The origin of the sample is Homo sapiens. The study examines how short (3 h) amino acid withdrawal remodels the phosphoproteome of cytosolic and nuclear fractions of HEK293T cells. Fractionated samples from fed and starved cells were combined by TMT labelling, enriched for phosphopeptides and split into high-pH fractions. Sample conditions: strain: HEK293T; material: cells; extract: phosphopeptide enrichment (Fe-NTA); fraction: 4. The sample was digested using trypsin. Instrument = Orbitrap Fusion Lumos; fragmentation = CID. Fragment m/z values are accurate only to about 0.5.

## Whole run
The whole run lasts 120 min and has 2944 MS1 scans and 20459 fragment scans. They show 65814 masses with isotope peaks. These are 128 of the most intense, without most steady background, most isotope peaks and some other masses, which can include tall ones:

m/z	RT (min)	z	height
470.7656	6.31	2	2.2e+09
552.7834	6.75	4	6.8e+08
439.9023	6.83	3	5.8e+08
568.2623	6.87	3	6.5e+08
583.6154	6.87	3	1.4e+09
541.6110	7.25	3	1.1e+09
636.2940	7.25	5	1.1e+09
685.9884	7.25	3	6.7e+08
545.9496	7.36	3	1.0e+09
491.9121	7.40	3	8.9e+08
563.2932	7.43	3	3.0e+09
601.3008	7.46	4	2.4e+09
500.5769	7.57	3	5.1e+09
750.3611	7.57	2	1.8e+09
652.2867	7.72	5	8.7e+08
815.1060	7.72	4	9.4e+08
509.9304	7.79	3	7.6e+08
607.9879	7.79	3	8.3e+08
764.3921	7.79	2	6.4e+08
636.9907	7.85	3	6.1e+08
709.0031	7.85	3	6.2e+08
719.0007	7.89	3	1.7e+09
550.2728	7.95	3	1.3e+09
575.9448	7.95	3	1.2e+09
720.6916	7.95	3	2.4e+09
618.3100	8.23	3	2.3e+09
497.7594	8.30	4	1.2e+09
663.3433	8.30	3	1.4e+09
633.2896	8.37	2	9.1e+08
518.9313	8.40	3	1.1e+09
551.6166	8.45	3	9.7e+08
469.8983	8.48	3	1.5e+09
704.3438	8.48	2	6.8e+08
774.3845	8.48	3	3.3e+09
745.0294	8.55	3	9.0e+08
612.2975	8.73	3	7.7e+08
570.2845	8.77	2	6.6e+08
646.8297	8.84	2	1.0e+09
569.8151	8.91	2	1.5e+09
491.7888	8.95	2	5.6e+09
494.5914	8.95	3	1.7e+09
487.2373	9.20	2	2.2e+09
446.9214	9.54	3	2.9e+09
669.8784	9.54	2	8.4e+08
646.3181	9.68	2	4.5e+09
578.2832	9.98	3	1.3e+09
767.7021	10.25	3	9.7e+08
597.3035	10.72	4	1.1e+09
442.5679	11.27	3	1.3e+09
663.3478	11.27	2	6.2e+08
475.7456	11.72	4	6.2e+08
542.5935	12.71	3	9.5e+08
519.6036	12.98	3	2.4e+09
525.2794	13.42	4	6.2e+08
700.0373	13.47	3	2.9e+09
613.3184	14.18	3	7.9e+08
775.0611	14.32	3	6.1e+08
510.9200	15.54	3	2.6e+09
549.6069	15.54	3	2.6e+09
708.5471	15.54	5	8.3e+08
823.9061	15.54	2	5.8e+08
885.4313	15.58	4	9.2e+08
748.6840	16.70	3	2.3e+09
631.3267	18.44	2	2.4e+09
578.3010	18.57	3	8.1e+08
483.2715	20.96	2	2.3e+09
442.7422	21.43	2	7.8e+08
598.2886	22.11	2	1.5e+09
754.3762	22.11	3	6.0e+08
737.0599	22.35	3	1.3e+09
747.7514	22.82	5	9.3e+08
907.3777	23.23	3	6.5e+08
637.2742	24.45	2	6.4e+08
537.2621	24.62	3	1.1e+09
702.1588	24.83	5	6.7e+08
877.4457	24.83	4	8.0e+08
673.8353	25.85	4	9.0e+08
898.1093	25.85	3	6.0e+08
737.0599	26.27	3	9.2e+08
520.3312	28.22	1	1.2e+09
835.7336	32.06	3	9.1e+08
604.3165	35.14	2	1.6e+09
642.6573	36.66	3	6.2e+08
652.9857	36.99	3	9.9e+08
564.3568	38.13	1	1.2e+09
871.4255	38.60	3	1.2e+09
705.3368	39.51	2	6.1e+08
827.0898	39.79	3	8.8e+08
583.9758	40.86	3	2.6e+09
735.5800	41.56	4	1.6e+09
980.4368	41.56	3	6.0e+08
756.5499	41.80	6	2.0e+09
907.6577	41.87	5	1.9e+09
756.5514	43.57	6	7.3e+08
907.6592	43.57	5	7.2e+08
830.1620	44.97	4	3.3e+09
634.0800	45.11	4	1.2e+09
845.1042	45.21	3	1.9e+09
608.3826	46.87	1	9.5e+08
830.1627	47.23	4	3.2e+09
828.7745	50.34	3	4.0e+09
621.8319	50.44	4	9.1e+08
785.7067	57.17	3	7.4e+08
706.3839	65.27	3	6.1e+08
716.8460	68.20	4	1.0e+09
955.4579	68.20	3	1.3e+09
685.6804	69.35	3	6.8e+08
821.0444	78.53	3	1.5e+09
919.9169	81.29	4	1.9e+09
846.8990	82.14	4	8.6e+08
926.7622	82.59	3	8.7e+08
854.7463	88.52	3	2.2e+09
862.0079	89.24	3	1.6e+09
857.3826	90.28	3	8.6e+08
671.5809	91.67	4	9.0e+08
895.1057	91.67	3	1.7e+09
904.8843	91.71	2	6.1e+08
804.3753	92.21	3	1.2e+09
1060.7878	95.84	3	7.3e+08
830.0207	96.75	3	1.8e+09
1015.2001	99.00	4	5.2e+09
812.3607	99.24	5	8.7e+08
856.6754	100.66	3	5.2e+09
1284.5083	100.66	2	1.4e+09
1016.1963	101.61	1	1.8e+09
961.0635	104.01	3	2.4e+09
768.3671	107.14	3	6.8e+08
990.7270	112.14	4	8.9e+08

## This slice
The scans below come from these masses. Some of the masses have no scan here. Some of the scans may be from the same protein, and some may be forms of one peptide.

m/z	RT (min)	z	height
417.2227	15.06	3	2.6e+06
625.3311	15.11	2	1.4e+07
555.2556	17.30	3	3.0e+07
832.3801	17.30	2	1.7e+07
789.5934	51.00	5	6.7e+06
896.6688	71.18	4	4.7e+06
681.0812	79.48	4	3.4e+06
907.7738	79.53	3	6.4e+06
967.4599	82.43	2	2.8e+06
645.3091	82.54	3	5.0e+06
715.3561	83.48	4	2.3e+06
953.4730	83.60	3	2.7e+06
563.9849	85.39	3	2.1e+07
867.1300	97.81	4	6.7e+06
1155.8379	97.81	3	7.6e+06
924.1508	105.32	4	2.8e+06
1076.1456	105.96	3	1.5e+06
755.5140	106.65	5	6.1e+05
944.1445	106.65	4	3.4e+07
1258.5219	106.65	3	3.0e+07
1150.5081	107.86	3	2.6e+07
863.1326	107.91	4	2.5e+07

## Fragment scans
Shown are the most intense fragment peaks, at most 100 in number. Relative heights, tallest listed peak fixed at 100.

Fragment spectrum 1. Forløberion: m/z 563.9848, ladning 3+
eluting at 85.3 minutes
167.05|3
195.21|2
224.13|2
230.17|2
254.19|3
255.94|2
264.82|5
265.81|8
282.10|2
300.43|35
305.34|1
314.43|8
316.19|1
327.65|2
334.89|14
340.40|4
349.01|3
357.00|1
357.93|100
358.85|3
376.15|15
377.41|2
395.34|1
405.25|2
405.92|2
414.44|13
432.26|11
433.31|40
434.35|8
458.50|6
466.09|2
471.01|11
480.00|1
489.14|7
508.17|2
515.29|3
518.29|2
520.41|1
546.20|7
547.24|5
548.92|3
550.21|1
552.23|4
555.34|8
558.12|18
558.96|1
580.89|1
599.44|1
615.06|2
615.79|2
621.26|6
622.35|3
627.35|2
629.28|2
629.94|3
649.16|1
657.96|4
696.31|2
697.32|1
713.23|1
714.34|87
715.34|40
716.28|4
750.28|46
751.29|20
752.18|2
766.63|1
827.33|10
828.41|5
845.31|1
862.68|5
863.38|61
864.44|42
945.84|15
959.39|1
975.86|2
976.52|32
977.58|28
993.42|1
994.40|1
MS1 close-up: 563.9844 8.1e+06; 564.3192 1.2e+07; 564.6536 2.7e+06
Peptide candidates:
1. [+229.1629]-EVYELLDS[-18.0106]PGK[+229.1629] (fairly confident, 90%)
Source protein: Bifunctional phosphoribosylaminoimidazole carboxylase/phosphoribosylaminoimidazole succinocarboxamide synthetase (PAICS, P22234)
Ions assigned:
300.43,y4++
357.93,y5++
376.15,y1
414.44,y6++
432.26,b5++
433.31,y2
434.35,y2 isotope
471.01,y7++
546.20,b7++
558.12,prec-H2O+++
621.26,b3
622.35,b3 isotope
629.28,b9++
696.31,y5-H2O
697.32,y5-H2O isotope
714.34,y5
715.34,y5 isotope
750.28,b4
751.29,b4 isotope
827.33,y6
828.41,y6 isotope
863.38,b5
864.44,b5 isotope
976.52,b6

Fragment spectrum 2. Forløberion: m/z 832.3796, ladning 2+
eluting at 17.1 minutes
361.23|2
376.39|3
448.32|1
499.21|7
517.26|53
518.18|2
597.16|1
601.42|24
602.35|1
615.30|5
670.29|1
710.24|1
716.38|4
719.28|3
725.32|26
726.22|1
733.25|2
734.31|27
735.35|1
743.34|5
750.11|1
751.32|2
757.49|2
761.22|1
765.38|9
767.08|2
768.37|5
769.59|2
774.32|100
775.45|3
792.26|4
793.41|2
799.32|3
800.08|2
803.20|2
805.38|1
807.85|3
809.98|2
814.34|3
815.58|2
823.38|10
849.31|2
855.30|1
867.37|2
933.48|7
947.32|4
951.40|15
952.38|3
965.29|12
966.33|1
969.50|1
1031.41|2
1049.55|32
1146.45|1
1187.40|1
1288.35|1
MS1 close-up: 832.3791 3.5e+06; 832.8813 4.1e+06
Peptide candidates:
1. [+229.1629]-MSS[+79.9663]PPSS[+79.9663]PQK[+229.1629] (fairly confident, 95%)
Source protein: Fibronectin type-III domain-containing protein 3A (FNDC3A, Q9Y2H6)
Ions assigned:
361.23,b1
376.39,y1
517.26,b3-H3PO4
518.18,b3-H3PO4 isotope
601.42,y3
602.35,y3 isotope
615.30,b3
757.49,y5-H3PO4
768.37,y4
823.38,prec-H2O++
951.40,y7-H3PO4
952.38,y7-H3PO4 isotope
965.29,b7-H3PO4
966.33,b7-H3PO4 isotope
1049.55,y7

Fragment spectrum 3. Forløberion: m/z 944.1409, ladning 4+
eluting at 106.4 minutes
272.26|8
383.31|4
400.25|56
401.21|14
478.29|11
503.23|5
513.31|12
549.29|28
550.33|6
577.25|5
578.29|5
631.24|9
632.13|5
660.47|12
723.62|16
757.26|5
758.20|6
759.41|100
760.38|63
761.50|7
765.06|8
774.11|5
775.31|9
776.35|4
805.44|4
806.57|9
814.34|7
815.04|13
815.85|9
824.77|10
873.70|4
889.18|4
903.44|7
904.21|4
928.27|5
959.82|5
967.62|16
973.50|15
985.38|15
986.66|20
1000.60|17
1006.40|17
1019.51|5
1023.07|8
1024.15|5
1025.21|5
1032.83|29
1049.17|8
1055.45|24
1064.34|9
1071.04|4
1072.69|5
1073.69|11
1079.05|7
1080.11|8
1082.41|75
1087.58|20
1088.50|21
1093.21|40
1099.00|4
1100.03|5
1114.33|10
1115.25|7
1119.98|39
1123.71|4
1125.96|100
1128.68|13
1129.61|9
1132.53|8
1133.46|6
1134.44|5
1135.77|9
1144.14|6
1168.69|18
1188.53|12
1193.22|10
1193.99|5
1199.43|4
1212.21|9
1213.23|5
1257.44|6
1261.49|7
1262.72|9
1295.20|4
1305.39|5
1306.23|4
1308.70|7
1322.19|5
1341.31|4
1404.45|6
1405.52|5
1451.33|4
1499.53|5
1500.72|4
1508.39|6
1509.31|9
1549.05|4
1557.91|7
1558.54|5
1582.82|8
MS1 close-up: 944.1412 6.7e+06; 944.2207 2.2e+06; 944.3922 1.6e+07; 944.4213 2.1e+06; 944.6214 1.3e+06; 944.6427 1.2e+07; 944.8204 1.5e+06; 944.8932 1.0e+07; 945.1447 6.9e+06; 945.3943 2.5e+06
Peptide candidates:
1. [+229.1629]-TFAPLPEFEQEEDDGEVT[+79.9663]EDS[+79.9663]DEDFIQPR (confident, 99%)
Source protein: E3 ubiquitin-protein ligase TRIM33 (TRIM33, Q9UPN9)
Ions assigned:
272.26,y2
400.25,y3
401.21,y3 isotope
478.29,b2
513.31,y4
549.29,b3
550.33,b3 isotope
660.47,y5
759.41,b5
760.38,b5 isotope
775.31,y6
776.35,y6 isotope
985.38,b7
1006.40,y16++
1019.51,y8
1032.83,b16++
1064.34,y17++
1082.41,b17++
1088.50,y9-H3PO4
1123.71,b18-H3PO4++
1128.68,y18++
1132.53,b8
1133.46,b8 isotope
1144.14,y19-H3PO4++
1188.53,b19-H3PO4++
1193.22,y19++

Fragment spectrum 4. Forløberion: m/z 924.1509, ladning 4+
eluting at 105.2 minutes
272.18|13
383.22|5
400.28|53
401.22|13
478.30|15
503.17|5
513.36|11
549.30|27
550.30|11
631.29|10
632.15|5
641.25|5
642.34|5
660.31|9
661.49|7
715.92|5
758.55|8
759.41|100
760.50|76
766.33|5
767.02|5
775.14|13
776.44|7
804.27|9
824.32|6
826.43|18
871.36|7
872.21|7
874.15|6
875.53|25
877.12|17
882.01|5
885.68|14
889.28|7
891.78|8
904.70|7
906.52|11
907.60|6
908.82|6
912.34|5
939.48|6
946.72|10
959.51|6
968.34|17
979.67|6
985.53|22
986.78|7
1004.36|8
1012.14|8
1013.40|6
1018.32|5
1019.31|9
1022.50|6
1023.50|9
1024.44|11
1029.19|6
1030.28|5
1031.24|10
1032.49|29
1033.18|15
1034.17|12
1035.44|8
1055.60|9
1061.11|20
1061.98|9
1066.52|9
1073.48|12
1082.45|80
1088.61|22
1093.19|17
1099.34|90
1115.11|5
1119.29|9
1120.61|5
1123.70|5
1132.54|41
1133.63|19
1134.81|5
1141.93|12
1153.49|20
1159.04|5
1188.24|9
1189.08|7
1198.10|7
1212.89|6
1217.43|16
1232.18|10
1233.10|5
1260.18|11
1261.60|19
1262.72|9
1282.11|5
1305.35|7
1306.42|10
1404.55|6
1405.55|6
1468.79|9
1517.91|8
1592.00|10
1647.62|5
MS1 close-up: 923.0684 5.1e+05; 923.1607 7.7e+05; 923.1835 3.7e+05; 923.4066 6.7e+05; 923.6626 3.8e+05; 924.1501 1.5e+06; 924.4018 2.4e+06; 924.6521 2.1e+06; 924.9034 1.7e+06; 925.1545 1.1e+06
Compared with scan 3, the neutral mass is about 79.96 Da lighter. Shared peaks include that scan's b7, b16++, b17++, y2, y3, y4, y5 and y8. Moved by the same mass, divided by the ion's charge: that scan's y18++ to 1088.61.
Peptide candidates:
1. [+229.1629]-TFAPLPEFEQEEDDGEVTEDS[+79.9663]DEDFIQPR (leaning, 75%)
2. [+229.1629]-TFAPLPEFEQEEDDGEVT[+79.9663]EDSDEDFIQPR (doubtful, 25%)
Localization is not certain.
Source protein: E3 ubiquitin-protein ligase TRIM33 (TRIM33, Q9UPN9)
Ions assigned, assuming the first:
272.18,y2
383.22,y3-NH3
400.28,y3
401.22,y3 isotope
478.30,b2
513.36,y4
549.30,b3
550.30,b3 isotope
631.29,b9++
660.31,y5
715.92,y11++
759.41,b5
766.33,y12++
767.02,y13-H3PO4++
871.36,y14-H2O++
908.82,y15++
939.48,b14++
985.53,b7
1019.31,y8
1023.50,b16-H2O++
1032.49,b16++
1082.45,b17++
1088.61,y18++
1123.70,b18-H2O++
1132.54,b18++ or b8
1188.24,b19-H2O++
1217.43,y20++
1261.60,b9
1262.72,b9 isotope
1468.79,b24-H3PO4++
1517.91,b24++

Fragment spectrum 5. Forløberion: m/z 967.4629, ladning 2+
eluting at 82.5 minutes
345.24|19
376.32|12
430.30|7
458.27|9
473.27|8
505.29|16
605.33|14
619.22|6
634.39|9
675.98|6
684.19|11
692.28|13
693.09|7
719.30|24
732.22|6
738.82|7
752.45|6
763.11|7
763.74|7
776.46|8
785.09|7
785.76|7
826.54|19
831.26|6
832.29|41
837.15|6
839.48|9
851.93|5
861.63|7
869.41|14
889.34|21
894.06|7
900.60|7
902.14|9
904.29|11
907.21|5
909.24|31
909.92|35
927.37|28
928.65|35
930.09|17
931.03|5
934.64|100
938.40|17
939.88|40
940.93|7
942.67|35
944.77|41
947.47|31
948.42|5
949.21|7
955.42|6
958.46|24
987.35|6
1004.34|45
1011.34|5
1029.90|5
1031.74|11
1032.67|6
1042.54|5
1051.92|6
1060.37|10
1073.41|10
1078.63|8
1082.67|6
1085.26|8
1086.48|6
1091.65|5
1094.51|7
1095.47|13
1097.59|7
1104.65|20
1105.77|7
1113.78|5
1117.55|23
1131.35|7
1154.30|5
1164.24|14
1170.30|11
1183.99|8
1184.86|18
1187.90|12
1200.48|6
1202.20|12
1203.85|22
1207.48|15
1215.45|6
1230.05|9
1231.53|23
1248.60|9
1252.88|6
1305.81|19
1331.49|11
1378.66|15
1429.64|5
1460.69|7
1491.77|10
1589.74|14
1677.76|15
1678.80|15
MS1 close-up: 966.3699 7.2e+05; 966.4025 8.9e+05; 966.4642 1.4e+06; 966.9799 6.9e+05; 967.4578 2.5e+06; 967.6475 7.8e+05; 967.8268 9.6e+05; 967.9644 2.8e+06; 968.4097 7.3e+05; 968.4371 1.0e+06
Peptide candidates:
1. [+229.1629]-DLFNGLDS[+79.9663]EEEK[+229.1629] (confident, 99%)
Source protein: LysM and putative peptidoglycan-binding domain-containing protein 1 (LYSMD1, Q96S90)
Ions assigned:
345.24,b1
376.32,y1
430.30,a2
458.27,b2
505.29,y2
605.33,b3
634.39,y3
719.30,b4
738.82,y10++
763.11,y4
776.46,b5
832.29,y5-H3PO4
889.34,b6
930.09,y5
931.03,y5 isotope
947.47,y6-H3PO4
948.42,y6-H3PO4 isotope
958.46,prec-H2O++
987.35,b7-NH3
1004.34,b7
1060.37,y7-H3PO4
1073.41,b8-H3PO4
1117.55,y8-H3PO4
1154.30,b8-NH3
1215.45,y8
1231.53,y9-H3PO4
1331.49,b10-H3PO4
1378.66,y10-H3PO4
1429.64,b10
1460.69,b11-H3PO4
1491.77,y11-H3PO4
1589.74,y11

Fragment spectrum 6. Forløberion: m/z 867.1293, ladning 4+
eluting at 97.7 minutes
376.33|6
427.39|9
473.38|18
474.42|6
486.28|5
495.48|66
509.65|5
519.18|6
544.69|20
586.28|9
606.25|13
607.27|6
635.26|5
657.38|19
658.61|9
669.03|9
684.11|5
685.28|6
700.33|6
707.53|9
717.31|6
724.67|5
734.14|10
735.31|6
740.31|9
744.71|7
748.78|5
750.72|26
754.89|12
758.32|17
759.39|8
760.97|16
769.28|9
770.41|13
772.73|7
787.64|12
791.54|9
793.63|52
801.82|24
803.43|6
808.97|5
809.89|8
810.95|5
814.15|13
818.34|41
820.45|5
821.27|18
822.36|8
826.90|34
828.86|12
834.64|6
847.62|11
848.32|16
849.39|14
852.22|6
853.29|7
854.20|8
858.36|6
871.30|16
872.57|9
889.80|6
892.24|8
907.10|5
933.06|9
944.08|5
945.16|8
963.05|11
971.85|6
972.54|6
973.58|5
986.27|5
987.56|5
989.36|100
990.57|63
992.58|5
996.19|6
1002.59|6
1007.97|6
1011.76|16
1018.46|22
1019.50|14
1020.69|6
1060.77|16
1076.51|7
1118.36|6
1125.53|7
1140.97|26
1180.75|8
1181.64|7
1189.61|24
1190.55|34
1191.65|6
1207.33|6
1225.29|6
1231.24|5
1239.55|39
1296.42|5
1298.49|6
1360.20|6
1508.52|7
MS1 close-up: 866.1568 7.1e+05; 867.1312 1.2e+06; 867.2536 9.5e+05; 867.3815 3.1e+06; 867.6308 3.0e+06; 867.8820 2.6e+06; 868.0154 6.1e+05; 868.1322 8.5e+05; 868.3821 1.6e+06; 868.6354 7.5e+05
Peptide candidates:
1. [+229.1629]-ENLATLFGDM[+15.9949]EDLT[+79.9663]DEEEVPASQSTENR (confident, 99%)
Source protein: Protein MCM10 homolog (MCM10, Q7L590)
Ions assigned:
495.48,y9++
519.18,y4
544.69,y10++
586.28,b3
606.25,y5
607.27,y5 isotope
657.38,b4
734.14,y6
740.31,b5-H2O
758.32,b5
759.39,b5 isotope
821.27,y7
822.36,y7 isotope
871.30,b6
892.24,y8
989.36,y9
1018.46,b7
1019.50,b7 isotope
1060.77,b16++
1189.61,b18++
1190.55,b9
1191.65,b9 isotope

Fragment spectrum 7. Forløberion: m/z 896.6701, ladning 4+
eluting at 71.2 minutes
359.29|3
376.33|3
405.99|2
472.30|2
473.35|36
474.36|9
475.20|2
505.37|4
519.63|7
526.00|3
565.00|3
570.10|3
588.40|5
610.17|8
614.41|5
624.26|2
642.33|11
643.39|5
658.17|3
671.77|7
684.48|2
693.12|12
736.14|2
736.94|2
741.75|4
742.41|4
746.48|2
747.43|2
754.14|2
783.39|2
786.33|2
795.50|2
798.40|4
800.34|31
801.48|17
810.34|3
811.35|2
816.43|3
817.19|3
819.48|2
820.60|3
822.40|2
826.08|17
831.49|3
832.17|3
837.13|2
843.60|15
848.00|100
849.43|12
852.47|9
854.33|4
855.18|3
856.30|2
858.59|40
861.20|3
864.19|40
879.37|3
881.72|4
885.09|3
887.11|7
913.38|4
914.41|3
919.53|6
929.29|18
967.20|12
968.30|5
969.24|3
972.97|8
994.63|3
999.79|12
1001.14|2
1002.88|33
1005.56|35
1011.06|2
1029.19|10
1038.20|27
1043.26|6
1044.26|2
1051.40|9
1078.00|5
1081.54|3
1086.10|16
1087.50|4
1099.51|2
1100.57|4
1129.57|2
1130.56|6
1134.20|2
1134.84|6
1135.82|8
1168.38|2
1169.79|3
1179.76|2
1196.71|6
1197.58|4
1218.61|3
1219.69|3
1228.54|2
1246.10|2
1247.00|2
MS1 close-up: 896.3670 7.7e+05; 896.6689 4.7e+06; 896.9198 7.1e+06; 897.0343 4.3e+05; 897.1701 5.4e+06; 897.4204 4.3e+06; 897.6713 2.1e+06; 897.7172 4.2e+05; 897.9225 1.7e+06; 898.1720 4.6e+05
Peptide candidates:
1. [+229.1629]-EPSVPASC[+57.0215]AVSATYERS[+79.9663]PS[+79.9663]PAHLPDDPK[+229.1629] (leaning, 75%)
2. [+229.1629]-EPSVPASC[+57.0215]AVS[+79.9663]ATYERSPS[+79.9663]PAHLPDDPK[+229.1629] (doubtful, 5%)
Localization is not certain.
Source protein: La-related protein 4B (LARP4B, Q92615)
Ions assigned, assuming the first:
376.33,y1
473.35,y2
474.36,y2 isotope
588.40,y3
642.33,b4
643.39,b4 isotope
693.12,y11-H3PO4++ or y10++
800.34,y5
801.48,y5 isotope
810.34,b6
858.59,b22-H3PO4+++
913.38,y6
914.41,y6 isotope
999.79,b25+++
1002.88,b17-H3PO4++
1135.82,y17++

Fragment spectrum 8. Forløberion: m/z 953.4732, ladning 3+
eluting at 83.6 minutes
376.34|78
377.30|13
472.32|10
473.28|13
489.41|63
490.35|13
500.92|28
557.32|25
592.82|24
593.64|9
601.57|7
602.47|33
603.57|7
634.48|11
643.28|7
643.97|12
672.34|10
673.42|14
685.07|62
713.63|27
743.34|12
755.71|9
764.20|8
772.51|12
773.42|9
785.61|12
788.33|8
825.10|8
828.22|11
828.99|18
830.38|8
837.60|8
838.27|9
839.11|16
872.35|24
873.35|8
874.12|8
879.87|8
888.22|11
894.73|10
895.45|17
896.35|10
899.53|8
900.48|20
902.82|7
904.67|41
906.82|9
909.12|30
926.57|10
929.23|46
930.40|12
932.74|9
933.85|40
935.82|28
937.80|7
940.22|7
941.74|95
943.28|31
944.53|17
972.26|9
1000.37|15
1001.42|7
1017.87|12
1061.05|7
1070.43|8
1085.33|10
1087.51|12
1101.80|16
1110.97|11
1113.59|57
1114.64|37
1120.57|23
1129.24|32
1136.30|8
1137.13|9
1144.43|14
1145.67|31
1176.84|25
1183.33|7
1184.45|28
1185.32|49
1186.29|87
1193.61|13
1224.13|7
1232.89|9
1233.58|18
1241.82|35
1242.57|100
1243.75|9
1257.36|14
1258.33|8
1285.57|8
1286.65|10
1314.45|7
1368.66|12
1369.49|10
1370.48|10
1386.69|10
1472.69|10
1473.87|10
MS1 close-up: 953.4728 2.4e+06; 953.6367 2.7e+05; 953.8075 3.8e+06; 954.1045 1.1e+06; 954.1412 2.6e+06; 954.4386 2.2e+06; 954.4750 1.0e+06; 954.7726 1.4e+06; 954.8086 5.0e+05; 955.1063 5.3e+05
Peptide candidates:
1. [+229.1629]-AAAASAAEAGIATTGTEDS[+79.9663]DDALLK[+229.1629] (fairly confident, 85%)
2. [+229.1629]-AAAASAAEAGIATTGT[+79.9663]EDSDDALLK[+229.1629] (doubtful, 10%)
Localization is not certain.
Source protein: Putative PIP5K1A and PSMD4-like protein (PIPSL, A2A3N6) (or a close relative)
Ions assigned, assuming the first:
376.34,y1
377.30,y1 isotope
472.32,y2-NH3 or b9++
489.41,y2
490.35,y2 isotope
592.82,b12++
601.57,b5
602.47,y3
603.57,y3 isotope
634.48,b13-H2O++
643.28,b13++
672.34,b6
673.42,y4
685.07,b14-H2O++
743.34,b7
788.33,y5
837.60,b17++
838.27,y13++
872.35,b8
943.28,b9
1000.37,b10
1001.42,b10 isotope
1070.43,y7
1087.51,y8-H3PO4
1113.59,b11
1114.64,b11 isotope
1129.24,b22++
1184.45,b12
1185.32,y8 or b23++
1242.57,b24++
1285.57,b13
1314.45,y9
1386.69,b14
1472.69,y11
1473.87,y11 isotope

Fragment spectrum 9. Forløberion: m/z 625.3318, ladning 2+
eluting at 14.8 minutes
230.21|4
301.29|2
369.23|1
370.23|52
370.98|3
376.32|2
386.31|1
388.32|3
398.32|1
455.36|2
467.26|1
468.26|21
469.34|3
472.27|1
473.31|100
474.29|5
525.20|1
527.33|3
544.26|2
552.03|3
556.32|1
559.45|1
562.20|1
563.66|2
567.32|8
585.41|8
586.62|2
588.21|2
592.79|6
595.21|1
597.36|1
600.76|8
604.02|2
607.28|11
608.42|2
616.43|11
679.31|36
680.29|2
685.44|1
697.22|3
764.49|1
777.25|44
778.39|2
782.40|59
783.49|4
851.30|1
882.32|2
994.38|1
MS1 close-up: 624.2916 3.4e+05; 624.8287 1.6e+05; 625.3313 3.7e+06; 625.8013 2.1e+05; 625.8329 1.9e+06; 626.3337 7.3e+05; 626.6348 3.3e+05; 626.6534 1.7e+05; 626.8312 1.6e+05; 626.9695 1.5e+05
Peptide candidates:
1. [+229.1629]-AS[+79.9663]PPDPK[+229.1629] (confident, 99%)
Source protein: Protein MCM10 homolog (MCM10, Q7L590)
Ions assigned:
301.29,b1
370.23,b2-H3PO4
376.32,y1
467.26,b3-H3PO4
468.26,b2
469.34,b2 isotope
473.31,y2
474.29,y2 isotope
588.21,y3
616.43,prec-H2O++
679.31,b5-H3PO4
680.29,b5-H3PO4 isotope
777.25,b5
778.39,b5 isotope
782.40,y5
783.49,y5 isotope

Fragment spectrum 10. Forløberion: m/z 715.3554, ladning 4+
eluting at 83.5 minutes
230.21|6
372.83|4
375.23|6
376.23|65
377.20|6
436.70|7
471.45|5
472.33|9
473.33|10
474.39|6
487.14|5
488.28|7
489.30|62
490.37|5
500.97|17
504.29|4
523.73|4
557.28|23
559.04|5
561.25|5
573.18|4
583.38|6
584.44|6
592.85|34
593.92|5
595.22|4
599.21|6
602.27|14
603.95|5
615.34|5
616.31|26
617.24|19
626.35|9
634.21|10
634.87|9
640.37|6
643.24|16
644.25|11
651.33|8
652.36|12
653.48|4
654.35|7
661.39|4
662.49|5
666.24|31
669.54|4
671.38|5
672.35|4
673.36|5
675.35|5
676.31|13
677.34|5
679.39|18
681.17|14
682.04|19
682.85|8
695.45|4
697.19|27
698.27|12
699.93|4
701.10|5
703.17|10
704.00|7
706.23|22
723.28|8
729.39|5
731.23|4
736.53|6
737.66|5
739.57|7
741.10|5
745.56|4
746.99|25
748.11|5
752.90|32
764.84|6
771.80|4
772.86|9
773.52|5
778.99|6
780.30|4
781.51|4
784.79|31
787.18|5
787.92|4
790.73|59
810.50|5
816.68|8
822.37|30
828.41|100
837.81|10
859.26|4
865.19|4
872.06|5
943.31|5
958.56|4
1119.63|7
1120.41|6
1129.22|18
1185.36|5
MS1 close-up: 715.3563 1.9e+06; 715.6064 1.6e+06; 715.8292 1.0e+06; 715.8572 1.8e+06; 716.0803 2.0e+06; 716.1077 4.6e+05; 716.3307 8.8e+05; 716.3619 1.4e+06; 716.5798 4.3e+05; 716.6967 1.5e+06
Peptide candidates:
1. [+229.1629]-AAAASAAEAGIATTGT[+79.9663]EDSDDALLK[+229.1629] (doubtful, 35%)
2. [+229.1629]-AAAASAAEAGIATTGTEDS[+79.9663]DDALLK[+229.1629] (doubtful, 20%)
3. [+229.1629]-AAAASAAEAGIATT[+79.9663]GTEDSDDALLK[+229.1629] (doubtful, 20%)
4. [+229.1629]-AAAASAAEAGIAT[+79.9663]TGTEDSDDALLK[+229.1629] (doubtful, 10%)
Localization is not certain.
Source protein: Putative PIP5K1A and PSMD4-like protein (PIPSL, A2A3N6) (or a close relative)
Ions assigned, assuming the first:
376.23,y1
377.20,y1 isotope
472.33,y2-NH3 or b9++
489.30,y2
490.37,y2 isotope
500.97,b10++
557.28,b11++
592.85,b12++
602.27,y3
634.21,b13-H2O++
643.24,b13++
654.35,b6-H2O
673.36,y4
828.41,b17-H3PO4++
837.81,y13++
943.31,b9
958.56,y16++
1129.22,b22++

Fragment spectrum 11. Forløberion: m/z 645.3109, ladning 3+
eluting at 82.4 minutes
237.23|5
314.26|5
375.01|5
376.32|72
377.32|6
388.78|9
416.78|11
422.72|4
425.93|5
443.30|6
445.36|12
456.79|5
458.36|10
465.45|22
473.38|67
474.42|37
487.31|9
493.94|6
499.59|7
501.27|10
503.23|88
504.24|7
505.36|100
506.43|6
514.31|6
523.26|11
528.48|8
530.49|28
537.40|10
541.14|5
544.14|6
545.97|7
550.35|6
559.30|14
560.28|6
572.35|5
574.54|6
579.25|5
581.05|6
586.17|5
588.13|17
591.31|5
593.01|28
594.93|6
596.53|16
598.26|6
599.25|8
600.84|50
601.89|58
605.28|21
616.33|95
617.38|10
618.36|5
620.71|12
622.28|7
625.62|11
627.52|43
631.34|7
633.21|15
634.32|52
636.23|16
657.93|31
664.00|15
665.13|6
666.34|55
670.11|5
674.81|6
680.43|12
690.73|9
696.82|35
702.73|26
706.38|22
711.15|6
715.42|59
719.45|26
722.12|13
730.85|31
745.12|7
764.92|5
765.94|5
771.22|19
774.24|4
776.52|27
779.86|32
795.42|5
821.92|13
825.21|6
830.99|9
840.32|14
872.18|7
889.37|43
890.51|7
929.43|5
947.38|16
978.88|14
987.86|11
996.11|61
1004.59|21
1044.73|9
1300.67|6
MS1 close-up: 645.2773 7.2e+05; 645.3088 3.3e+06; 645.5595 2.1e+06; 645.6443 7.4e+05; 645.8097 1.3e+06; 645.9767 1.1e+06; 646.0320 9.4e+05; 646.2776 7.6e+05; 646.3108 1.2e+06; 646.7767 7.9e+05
Same neutral mass as scan 5, at another charge and at about the same time. The peaks in common include scan 5's b2, b3, b4, b5, b7, y1, y2 and y3.
Peptide candidates:
1. [+229.1629]-DLFNGLDS[+79.9663]EEEK[+229.1629] (confident, 99%)
Source protein: LysM and putative peptidoglycan-binding domain-containing protein 1 (LYSMD1, Q96S90)
Ions assigned:
376.32,y1
377.32,y1 isotope
388.78,b5++
416.78,y5-H3PO4++
445.36,b6++
458.36,b2
487.31,y2-H2O
493.94,b7-H2O++
503.23,b7++
505.36,y2
506.43,y2 isotope
523.26,y6++
537.40,b8-H3PO4++
559.30,y8-H3PO4++
601.89,b9-H3PO4++
605.28,b3
634.32,y3
666.34,b10-H3PO4++
706.38,b10-H2O++
715.42,b10++
719.45,b4
730.85,b11-H3PO4++
776.52,b5
779.86,b11++
795.42,y11++
1004.59,b7
1300.67,b9

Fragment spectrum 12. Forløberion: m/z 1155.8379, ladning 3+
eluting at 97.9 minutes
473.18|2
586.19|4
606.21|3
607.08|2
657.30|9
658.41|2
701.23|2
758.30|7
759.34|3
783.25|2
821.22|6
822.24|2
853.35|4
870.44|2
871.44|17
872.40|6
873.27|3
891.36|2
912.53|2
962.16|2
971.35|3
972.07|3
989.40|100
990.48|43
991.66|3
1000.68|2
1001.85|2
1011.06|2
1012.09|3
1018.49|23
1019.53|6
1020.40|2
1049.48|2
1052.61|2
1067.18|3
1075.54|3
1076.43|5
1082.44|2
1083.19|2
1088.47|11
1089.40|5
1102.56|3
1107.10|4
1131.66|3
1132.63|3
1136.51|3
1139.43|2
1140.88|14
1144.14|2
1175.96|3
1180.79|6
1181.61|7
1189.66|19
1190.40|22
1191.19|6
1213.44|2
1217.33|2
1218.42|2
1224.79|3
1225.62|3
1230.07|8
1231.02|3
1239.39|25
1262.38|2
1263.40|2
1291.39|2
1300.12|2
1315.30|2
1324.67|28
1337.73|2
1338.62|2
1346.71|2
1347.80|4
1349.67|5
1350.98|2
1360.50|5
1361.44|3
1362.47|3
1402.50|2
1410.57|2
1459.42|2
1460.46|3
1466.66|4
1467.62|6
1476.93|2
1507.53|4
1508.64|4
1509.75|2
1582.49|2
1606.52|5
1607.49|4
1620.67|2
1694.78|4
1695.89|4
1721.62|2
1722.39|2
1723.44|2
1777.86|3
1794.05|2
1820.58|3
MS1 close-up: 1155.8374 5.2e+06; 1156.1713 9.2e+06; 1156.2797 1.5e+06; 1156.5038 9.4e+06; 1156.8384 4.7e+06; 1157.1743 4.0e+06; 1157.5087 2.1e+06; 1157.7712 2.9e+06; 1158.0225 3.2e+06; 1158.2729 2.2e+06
Same neutral mass as scan 6, at another charge and at about the same time. Shared peaks include that scan's b4, b5, b6, b7, b18++, y5, y7 and y9.
Peptide candidates:
1. [+229.1629]-ENLATLFGDM[+15.9949]EDLT[+79.9663]DEEEVPASQSTENR (confident, 99%)
Source protein: Protein MCM10 homolog (MCM10, Q7L590)
Ions assigned:
473.18,b2
586.19,b3
606.21,y5
607.08,y5 isotope
657.30,b4
658.41,b4 isotope
758.30,b5
759.34,b5 isotope
821.22,y7
822.24,y7 isotope
853.35,b6-H2O
871.44,b6
872.40,b6 isotope
971.35,y9-H2O
989.40,y9
990.48,y9 isotope
1018.49,b7
1019.53,b7 isotope
1075.54,b8
1088.47,y10
1140.88,b18-H3PO4++
1189.66,b18++
1190.40,b19-H3PO4++ or b9
1230.07,b19-H2O++
1239.39,b19++
1466.66,b11
1694.78,b13
1695.89,b13 isotope
1777.86,b14-H3PO4

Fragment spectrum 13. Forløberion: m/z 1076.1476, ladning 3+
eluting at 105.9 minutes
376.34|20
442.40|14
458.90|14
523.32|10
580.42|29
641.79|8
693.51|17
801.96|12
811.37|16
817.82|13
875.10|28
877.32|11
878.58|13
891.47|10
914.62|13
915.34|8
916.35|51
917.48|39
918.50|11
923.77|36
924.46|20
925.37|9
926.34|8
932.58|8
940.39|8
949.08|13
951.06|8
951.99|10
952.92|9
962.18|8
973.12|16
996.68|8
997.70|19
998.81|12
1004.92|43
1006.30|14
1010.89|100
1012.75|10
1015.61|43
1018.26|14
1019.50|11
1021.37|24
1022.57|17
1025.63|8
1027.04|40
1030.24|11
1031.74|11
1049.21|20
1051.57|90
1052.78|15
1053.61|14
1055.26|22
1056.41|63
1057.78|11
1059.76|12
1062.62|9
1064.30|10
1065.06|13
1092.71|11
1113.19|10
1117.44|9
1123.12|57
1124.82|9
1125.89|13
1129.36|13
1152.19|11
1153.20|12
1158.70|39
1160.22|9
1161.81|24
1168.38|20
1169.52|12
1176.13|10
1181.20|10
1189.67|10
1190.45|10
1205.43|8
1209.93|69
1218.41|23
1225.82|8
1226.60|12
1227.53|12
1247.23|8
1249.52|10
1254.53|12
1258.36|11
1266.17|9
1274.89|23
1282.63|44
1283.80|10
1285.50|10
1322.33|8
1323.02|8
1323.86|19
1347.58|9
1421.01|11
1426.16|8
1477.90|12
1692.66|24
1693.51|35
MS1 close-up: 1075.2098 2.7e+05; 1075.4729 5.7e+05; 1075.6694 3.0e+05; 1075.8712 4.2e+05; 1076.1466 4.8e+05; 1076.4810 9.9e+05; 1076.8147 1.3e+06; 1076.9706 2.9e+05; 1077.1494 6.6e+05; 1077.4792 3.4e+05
Peptide candidates:
1. [+229.1629]-SHELDIDENPAS[+79.9663]DFDDSGS[+79.9663]LLGFK[+229.1629] (tentative, 60%)
2. [+229.1629]-SHELDIDENPAS[+79.9663]DFDDS[+79.9663]GSLLGFK[+229.1629] (tentative, 40%)
Localization is not certain.
Source protein: Trimethylguanosine synthase (TGS1, Q96RS0)
Ions assigned, assuming the first:
376.34,y1
523.32,y2
580.42,y3
641.79,b9++
693.51,y4
811.37,b5
891.47,b14-H3PO4++
915.34,y14-H2O++
924.46,b6 or y14++
932.58,y7-H3PO4
940.39,b14++
949.08,b15-H3PO4++
973.12,y15++
1030.24,y16++
1117.44,y8
1152.19,y18++
1266.17,y20++
1282.63,b9
1283.80,b9 isotope
1347.58,y10
1426.16,b23++

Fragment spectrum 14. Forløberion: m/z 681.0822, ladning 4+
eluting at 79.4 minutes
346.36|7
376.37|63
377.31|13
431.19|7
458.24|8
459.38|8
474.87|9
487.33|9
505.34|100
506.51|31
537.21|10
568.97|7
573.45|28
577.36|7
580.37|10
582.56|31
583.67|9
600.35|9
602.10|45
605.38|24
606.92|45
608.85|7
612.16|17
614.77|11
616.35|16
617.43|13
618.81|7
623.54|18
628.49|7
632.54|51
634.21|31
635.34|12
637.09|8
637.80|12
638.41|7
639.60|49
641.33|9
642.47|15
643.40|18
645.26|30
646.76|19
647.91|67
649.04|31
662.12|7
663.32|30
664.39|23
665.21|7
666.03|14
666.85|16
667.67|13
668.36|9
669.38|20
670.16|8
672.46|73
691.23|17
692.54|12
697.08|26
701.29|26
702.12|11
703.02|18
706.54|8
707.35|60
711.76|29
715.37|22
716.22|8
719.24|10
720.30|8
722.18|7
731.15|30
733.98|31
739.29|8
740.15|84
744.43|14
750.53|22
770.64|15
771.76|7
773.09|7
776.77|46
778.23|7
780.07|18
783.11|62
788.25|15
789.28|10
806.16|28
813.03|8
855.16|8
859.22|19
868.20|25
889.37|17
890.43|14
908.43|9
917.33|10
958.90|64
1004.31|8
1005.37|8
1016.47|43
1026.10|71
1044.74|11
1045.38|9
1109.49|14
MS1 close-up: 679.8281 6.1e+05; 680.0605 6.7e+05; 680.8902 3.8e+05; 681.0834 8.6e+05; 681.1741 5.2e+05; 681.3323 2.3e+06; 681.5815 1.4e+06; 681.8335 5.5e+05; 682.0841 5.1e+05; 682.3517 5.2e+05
Compared with scan 5, this peptide measures about 787.39 Da heavier. Shared peaks include that scan's b2, b3, y1, y2 and y3.
Peptide candidates:
1. [+229.1629]-DLFNGLDS[+79.9663]EEEK[+229.1629]DGEEK[+229.1629] (confident, 99%)
Source protein: LysM and putative peptidoglycan-binding domain-containing protein 1 (LYSMD1, Q96S90)
Ions assigned:
346.36,y4++
376.37,y1
377.31,y1 isotope
458.24,b2
487.33,y2-H2O
505.34,y2
506.51,y2 isotope
582.56,y6++
602.10,b9-H3PO4++
605.38,b3
634.21,y3
635.34,y3 isotope
691.23,y4
711.76,y8++
715.37,b10++
731.15,b11-H3PO4++
780.07,b11++
958.90,b12++
1016.47,b13++
1044.74,b14++

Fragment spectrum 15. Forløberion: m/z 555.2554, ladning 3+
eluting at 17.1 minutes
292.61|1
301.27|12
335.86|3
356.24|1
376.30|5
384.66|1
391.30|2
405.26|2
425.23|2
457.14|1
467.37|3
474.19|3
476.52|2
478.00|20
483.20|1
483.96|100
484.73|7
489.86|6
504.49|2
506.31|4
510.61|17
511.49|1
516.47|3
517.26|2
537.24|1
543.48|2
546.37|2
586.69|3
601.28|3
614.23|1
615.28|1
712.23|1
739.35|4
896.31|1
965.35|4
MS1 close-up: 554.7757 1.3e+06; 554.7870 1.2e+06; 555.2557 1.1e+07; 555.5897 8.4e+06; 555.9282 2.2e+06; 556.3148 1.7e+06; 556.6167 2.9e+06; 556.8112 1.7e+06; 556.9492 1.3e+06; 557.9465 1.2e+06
Peptide candidates:
1. [+229.1629]-MSS[+79.9663]PPSS[+79.9663]PQK[+229.1629] (tentative, 60%)
2. [+229.1629]-MS[+79.9663]SPPSS[+79.9663]PQK[+229.1629] (tentative, 40%)
Localization is not certain.
Source protein: Fibronectin type-III domain-containing protein 3A (FNDC3A, Q9Y2H6)
Ions assigned, assuming the first:
301.27,y3++
335.86,y4-H3PO4++
376.30,y1
516.47,y7-H2O++
601.28,y3
965.35,b7-H3PO4

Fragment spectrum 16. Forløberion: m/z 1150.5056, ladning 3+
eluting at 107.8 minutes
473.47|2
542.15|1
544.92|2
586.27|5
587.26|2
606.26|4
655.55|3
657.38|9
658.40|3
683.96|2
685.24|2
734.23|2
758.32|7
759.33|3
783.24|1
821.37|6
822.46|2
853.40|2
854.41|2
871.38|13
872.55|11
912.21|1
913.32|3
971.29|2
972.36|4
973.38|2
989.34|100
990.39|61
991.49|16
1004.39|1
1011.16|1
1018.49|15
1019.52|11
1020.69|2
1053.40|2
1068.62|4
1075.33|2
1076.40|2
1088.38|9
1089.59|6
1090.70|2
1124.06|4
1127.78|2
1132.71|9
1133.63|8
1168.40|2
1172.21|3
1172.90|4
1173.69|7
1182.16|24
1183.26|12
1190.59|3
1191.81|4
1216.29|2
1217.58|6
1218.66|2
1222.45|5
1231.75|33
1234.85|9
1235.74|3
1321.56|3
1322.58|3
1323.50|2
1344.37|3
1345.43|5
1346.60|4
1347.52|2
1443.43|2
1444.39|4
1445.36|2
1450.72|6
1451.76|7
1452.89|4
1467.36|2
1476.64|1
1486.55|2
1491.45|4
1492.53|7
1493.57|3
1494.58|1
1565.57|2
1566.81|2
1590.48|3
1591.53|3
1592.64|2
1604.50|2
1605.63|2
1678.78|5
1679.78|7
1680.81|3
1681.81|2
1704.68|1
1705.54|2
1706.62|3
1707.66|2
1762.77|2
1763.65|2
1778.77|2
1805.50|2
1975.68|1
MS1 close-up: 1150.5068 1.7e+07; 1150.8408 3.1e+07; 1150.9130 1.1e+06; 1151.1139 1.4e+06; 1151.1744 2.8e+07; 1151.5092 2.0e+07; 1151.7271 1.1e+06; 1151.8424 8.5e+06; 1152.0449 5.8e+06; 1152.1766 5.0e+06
Compared with scan 6, the neutral mass is about 15.99 Da lighter. Shared peaks include that scan's b6, b7, b9, y5, y6, y7, y9 and y10++.
Peptide candidates:
1. [+229.1629]-ENLATLFGDMEDLT[+79.9663]DEEEVPASQSTENR (confident, 99%)
Source protein: Protein MCM10 homolog (MCM10, Q7L590)
Ions assigned:
544.92,y10++
586.27,b3
587.26,b3 isotope
606.26,y5
657.38,b4
658.40,b4 isotope
734.23,y6
758.32,b5
759.33,b5 isotope
821.37,y7
822.46,y7 isotope
871.38,b6
972.36,y9-NH3
973.38,y9-NH3 isotope
989.34,y9
990.39,y9 isotope
1018.49,b7
1019.52,b7 isotope
1088.38,y10
1132.71,b18-H3PO4++
1182.16,b19-H3PO4++
1190.59,b9
1217.58,y11
1218.66,y11 isotope
1321.56,b10
1322.58,b10 isotope
1450.72,b11
1590.48,y14
1678.78,b13

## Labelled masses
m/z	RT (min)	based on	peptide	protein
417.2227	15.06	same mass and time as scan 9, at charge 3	[+229.1629]-AS[+79.9663]PPDPK[+229.1629]	MCM10
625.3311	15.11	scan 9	[+229.1629]-AS[+79.9663]PPDPK[+229.1629]	MCM10
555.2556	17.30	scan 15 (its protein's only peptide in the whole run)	[+229.1629]-MSS[+79.9663]PPSS[+79.9663]PQK[+229.1629] (site uncertain)	FNDC3A (rests on one peptide)
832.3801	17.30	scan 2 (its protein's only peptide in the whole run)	[+229.1629]-MSS[+79.9663]PPSS[+79.9663]PQK[+229.1629]	FNDC3A (rests on one peptide)
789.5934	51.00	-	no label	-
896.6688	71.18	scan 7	[+229.1629]-EPSVPASC[+57.0215]AVSATYERS[+79.9663]PS[+79.9663]PAHLPDDPK[+229.1629] (site uncertain)	LARP4B
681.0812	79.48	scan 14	[+229.1629]-DLFNGLDS[+79.9663]EEEK[+229.1629]DGEEK[+229.1629]	LYSMD1
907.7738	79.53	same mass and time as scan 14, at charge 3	[+229.1629]-DLFNGLDS[+79.9663]EEEK[+229.1629]DGEEK[+229.1629]	LYSMD1
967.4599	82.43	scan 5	[+229.1629]-DLFNGLDS[+79.9663]EEEK[+229.1629]	LYSMD1
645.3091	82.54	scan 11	[+229.1629]-DLFNGLDS[+79.9663]EEEK[+229.1629]	LYSMD1
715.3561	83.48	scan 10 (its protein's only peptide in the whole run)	[+229.1629]-AAAASAAEAGIATTGT[+79.9663]EDSDDALLK[+229.1629] (site uncertain)	PIPSL (or a close relative) (rests on one peptide)
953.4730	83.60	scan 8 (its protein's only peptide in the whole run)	[+229.1629]-AAAASAAEAGIATTGTEDS[+79.9663]DDALLK[+229.1629] (site uncertain)	PIPSL (or a close relative) (rests on one peptide)
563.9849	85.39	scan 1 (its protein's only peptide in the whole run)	[+229.1629]-EVYELLDS[-18.0106]PGK[+229.1629]	PAICS (rests on one peptide)
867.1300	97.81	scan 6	[+229.1629]-ENLATLFGDM[+15.9949]EDLT[+79.9663]DEEEVPASQSTENR	MCM10
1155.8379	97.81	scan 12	[+229.1629]-ENLATLFGDM[+15.9949]EDLT[+79.9663]DEEEVPASQSTENR	MCM10
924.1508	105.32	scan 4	[+229.1629]-TFAPLPEFEQEEDDGEVTEDS[+79.9663]DEDFIQPR (site uncertain)	TRIM33
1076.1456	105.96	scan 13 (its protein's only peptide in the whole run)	[+229.1629]-SHELDIDENPAS[+79.9663]DFDDSGS[+79.9663]LLGFK[+229.1629] (site uncertain)	TGS1 (rests on one peptide)
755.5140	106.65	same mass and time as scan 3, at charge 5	[+229.1629]-TFAPLPEFEQEEDDGEVT[+79.9663]EDS[+79.9663]DEDFIQPR	TRIM33
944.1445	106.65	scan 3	[+229.1629]-TFAPLPEFEQEEDDGEVT[+79.9663]EDS[+79.9663]DEDFIQPR	TRIM33
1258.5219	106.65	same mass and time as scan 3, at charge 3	[+229.1629]-TFAPLPEFEQEEDDGEVT[+79.9663]EDS[+79.9663]DEDFIQPR	TRIM33
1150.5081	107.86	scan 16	[+229.1629]-ENLATLFGDMEDLT[+79.9663]DEEEVPASQSTENR	MCM10
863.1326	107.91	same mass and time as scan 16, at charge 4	[+229.1629]-ENLATLFGDMEDLT[+79.9663]DEEEVPASQSTENR	MCM10

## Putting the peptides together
- Scans 5, 11 and 14: 2 peptides of LysM and putative peptidoglycan-binding domain-containing protein 1 (LYSMD1, Q96S90). These scans cover residues 92-108 of its 227 residues.
- Scans 6, 9, 12 and 16: 2 peptides of Protein MCM10 homolog (MCM10, Q7L590). These scans cover residues 72-99 and 195-201 of its 875 residues.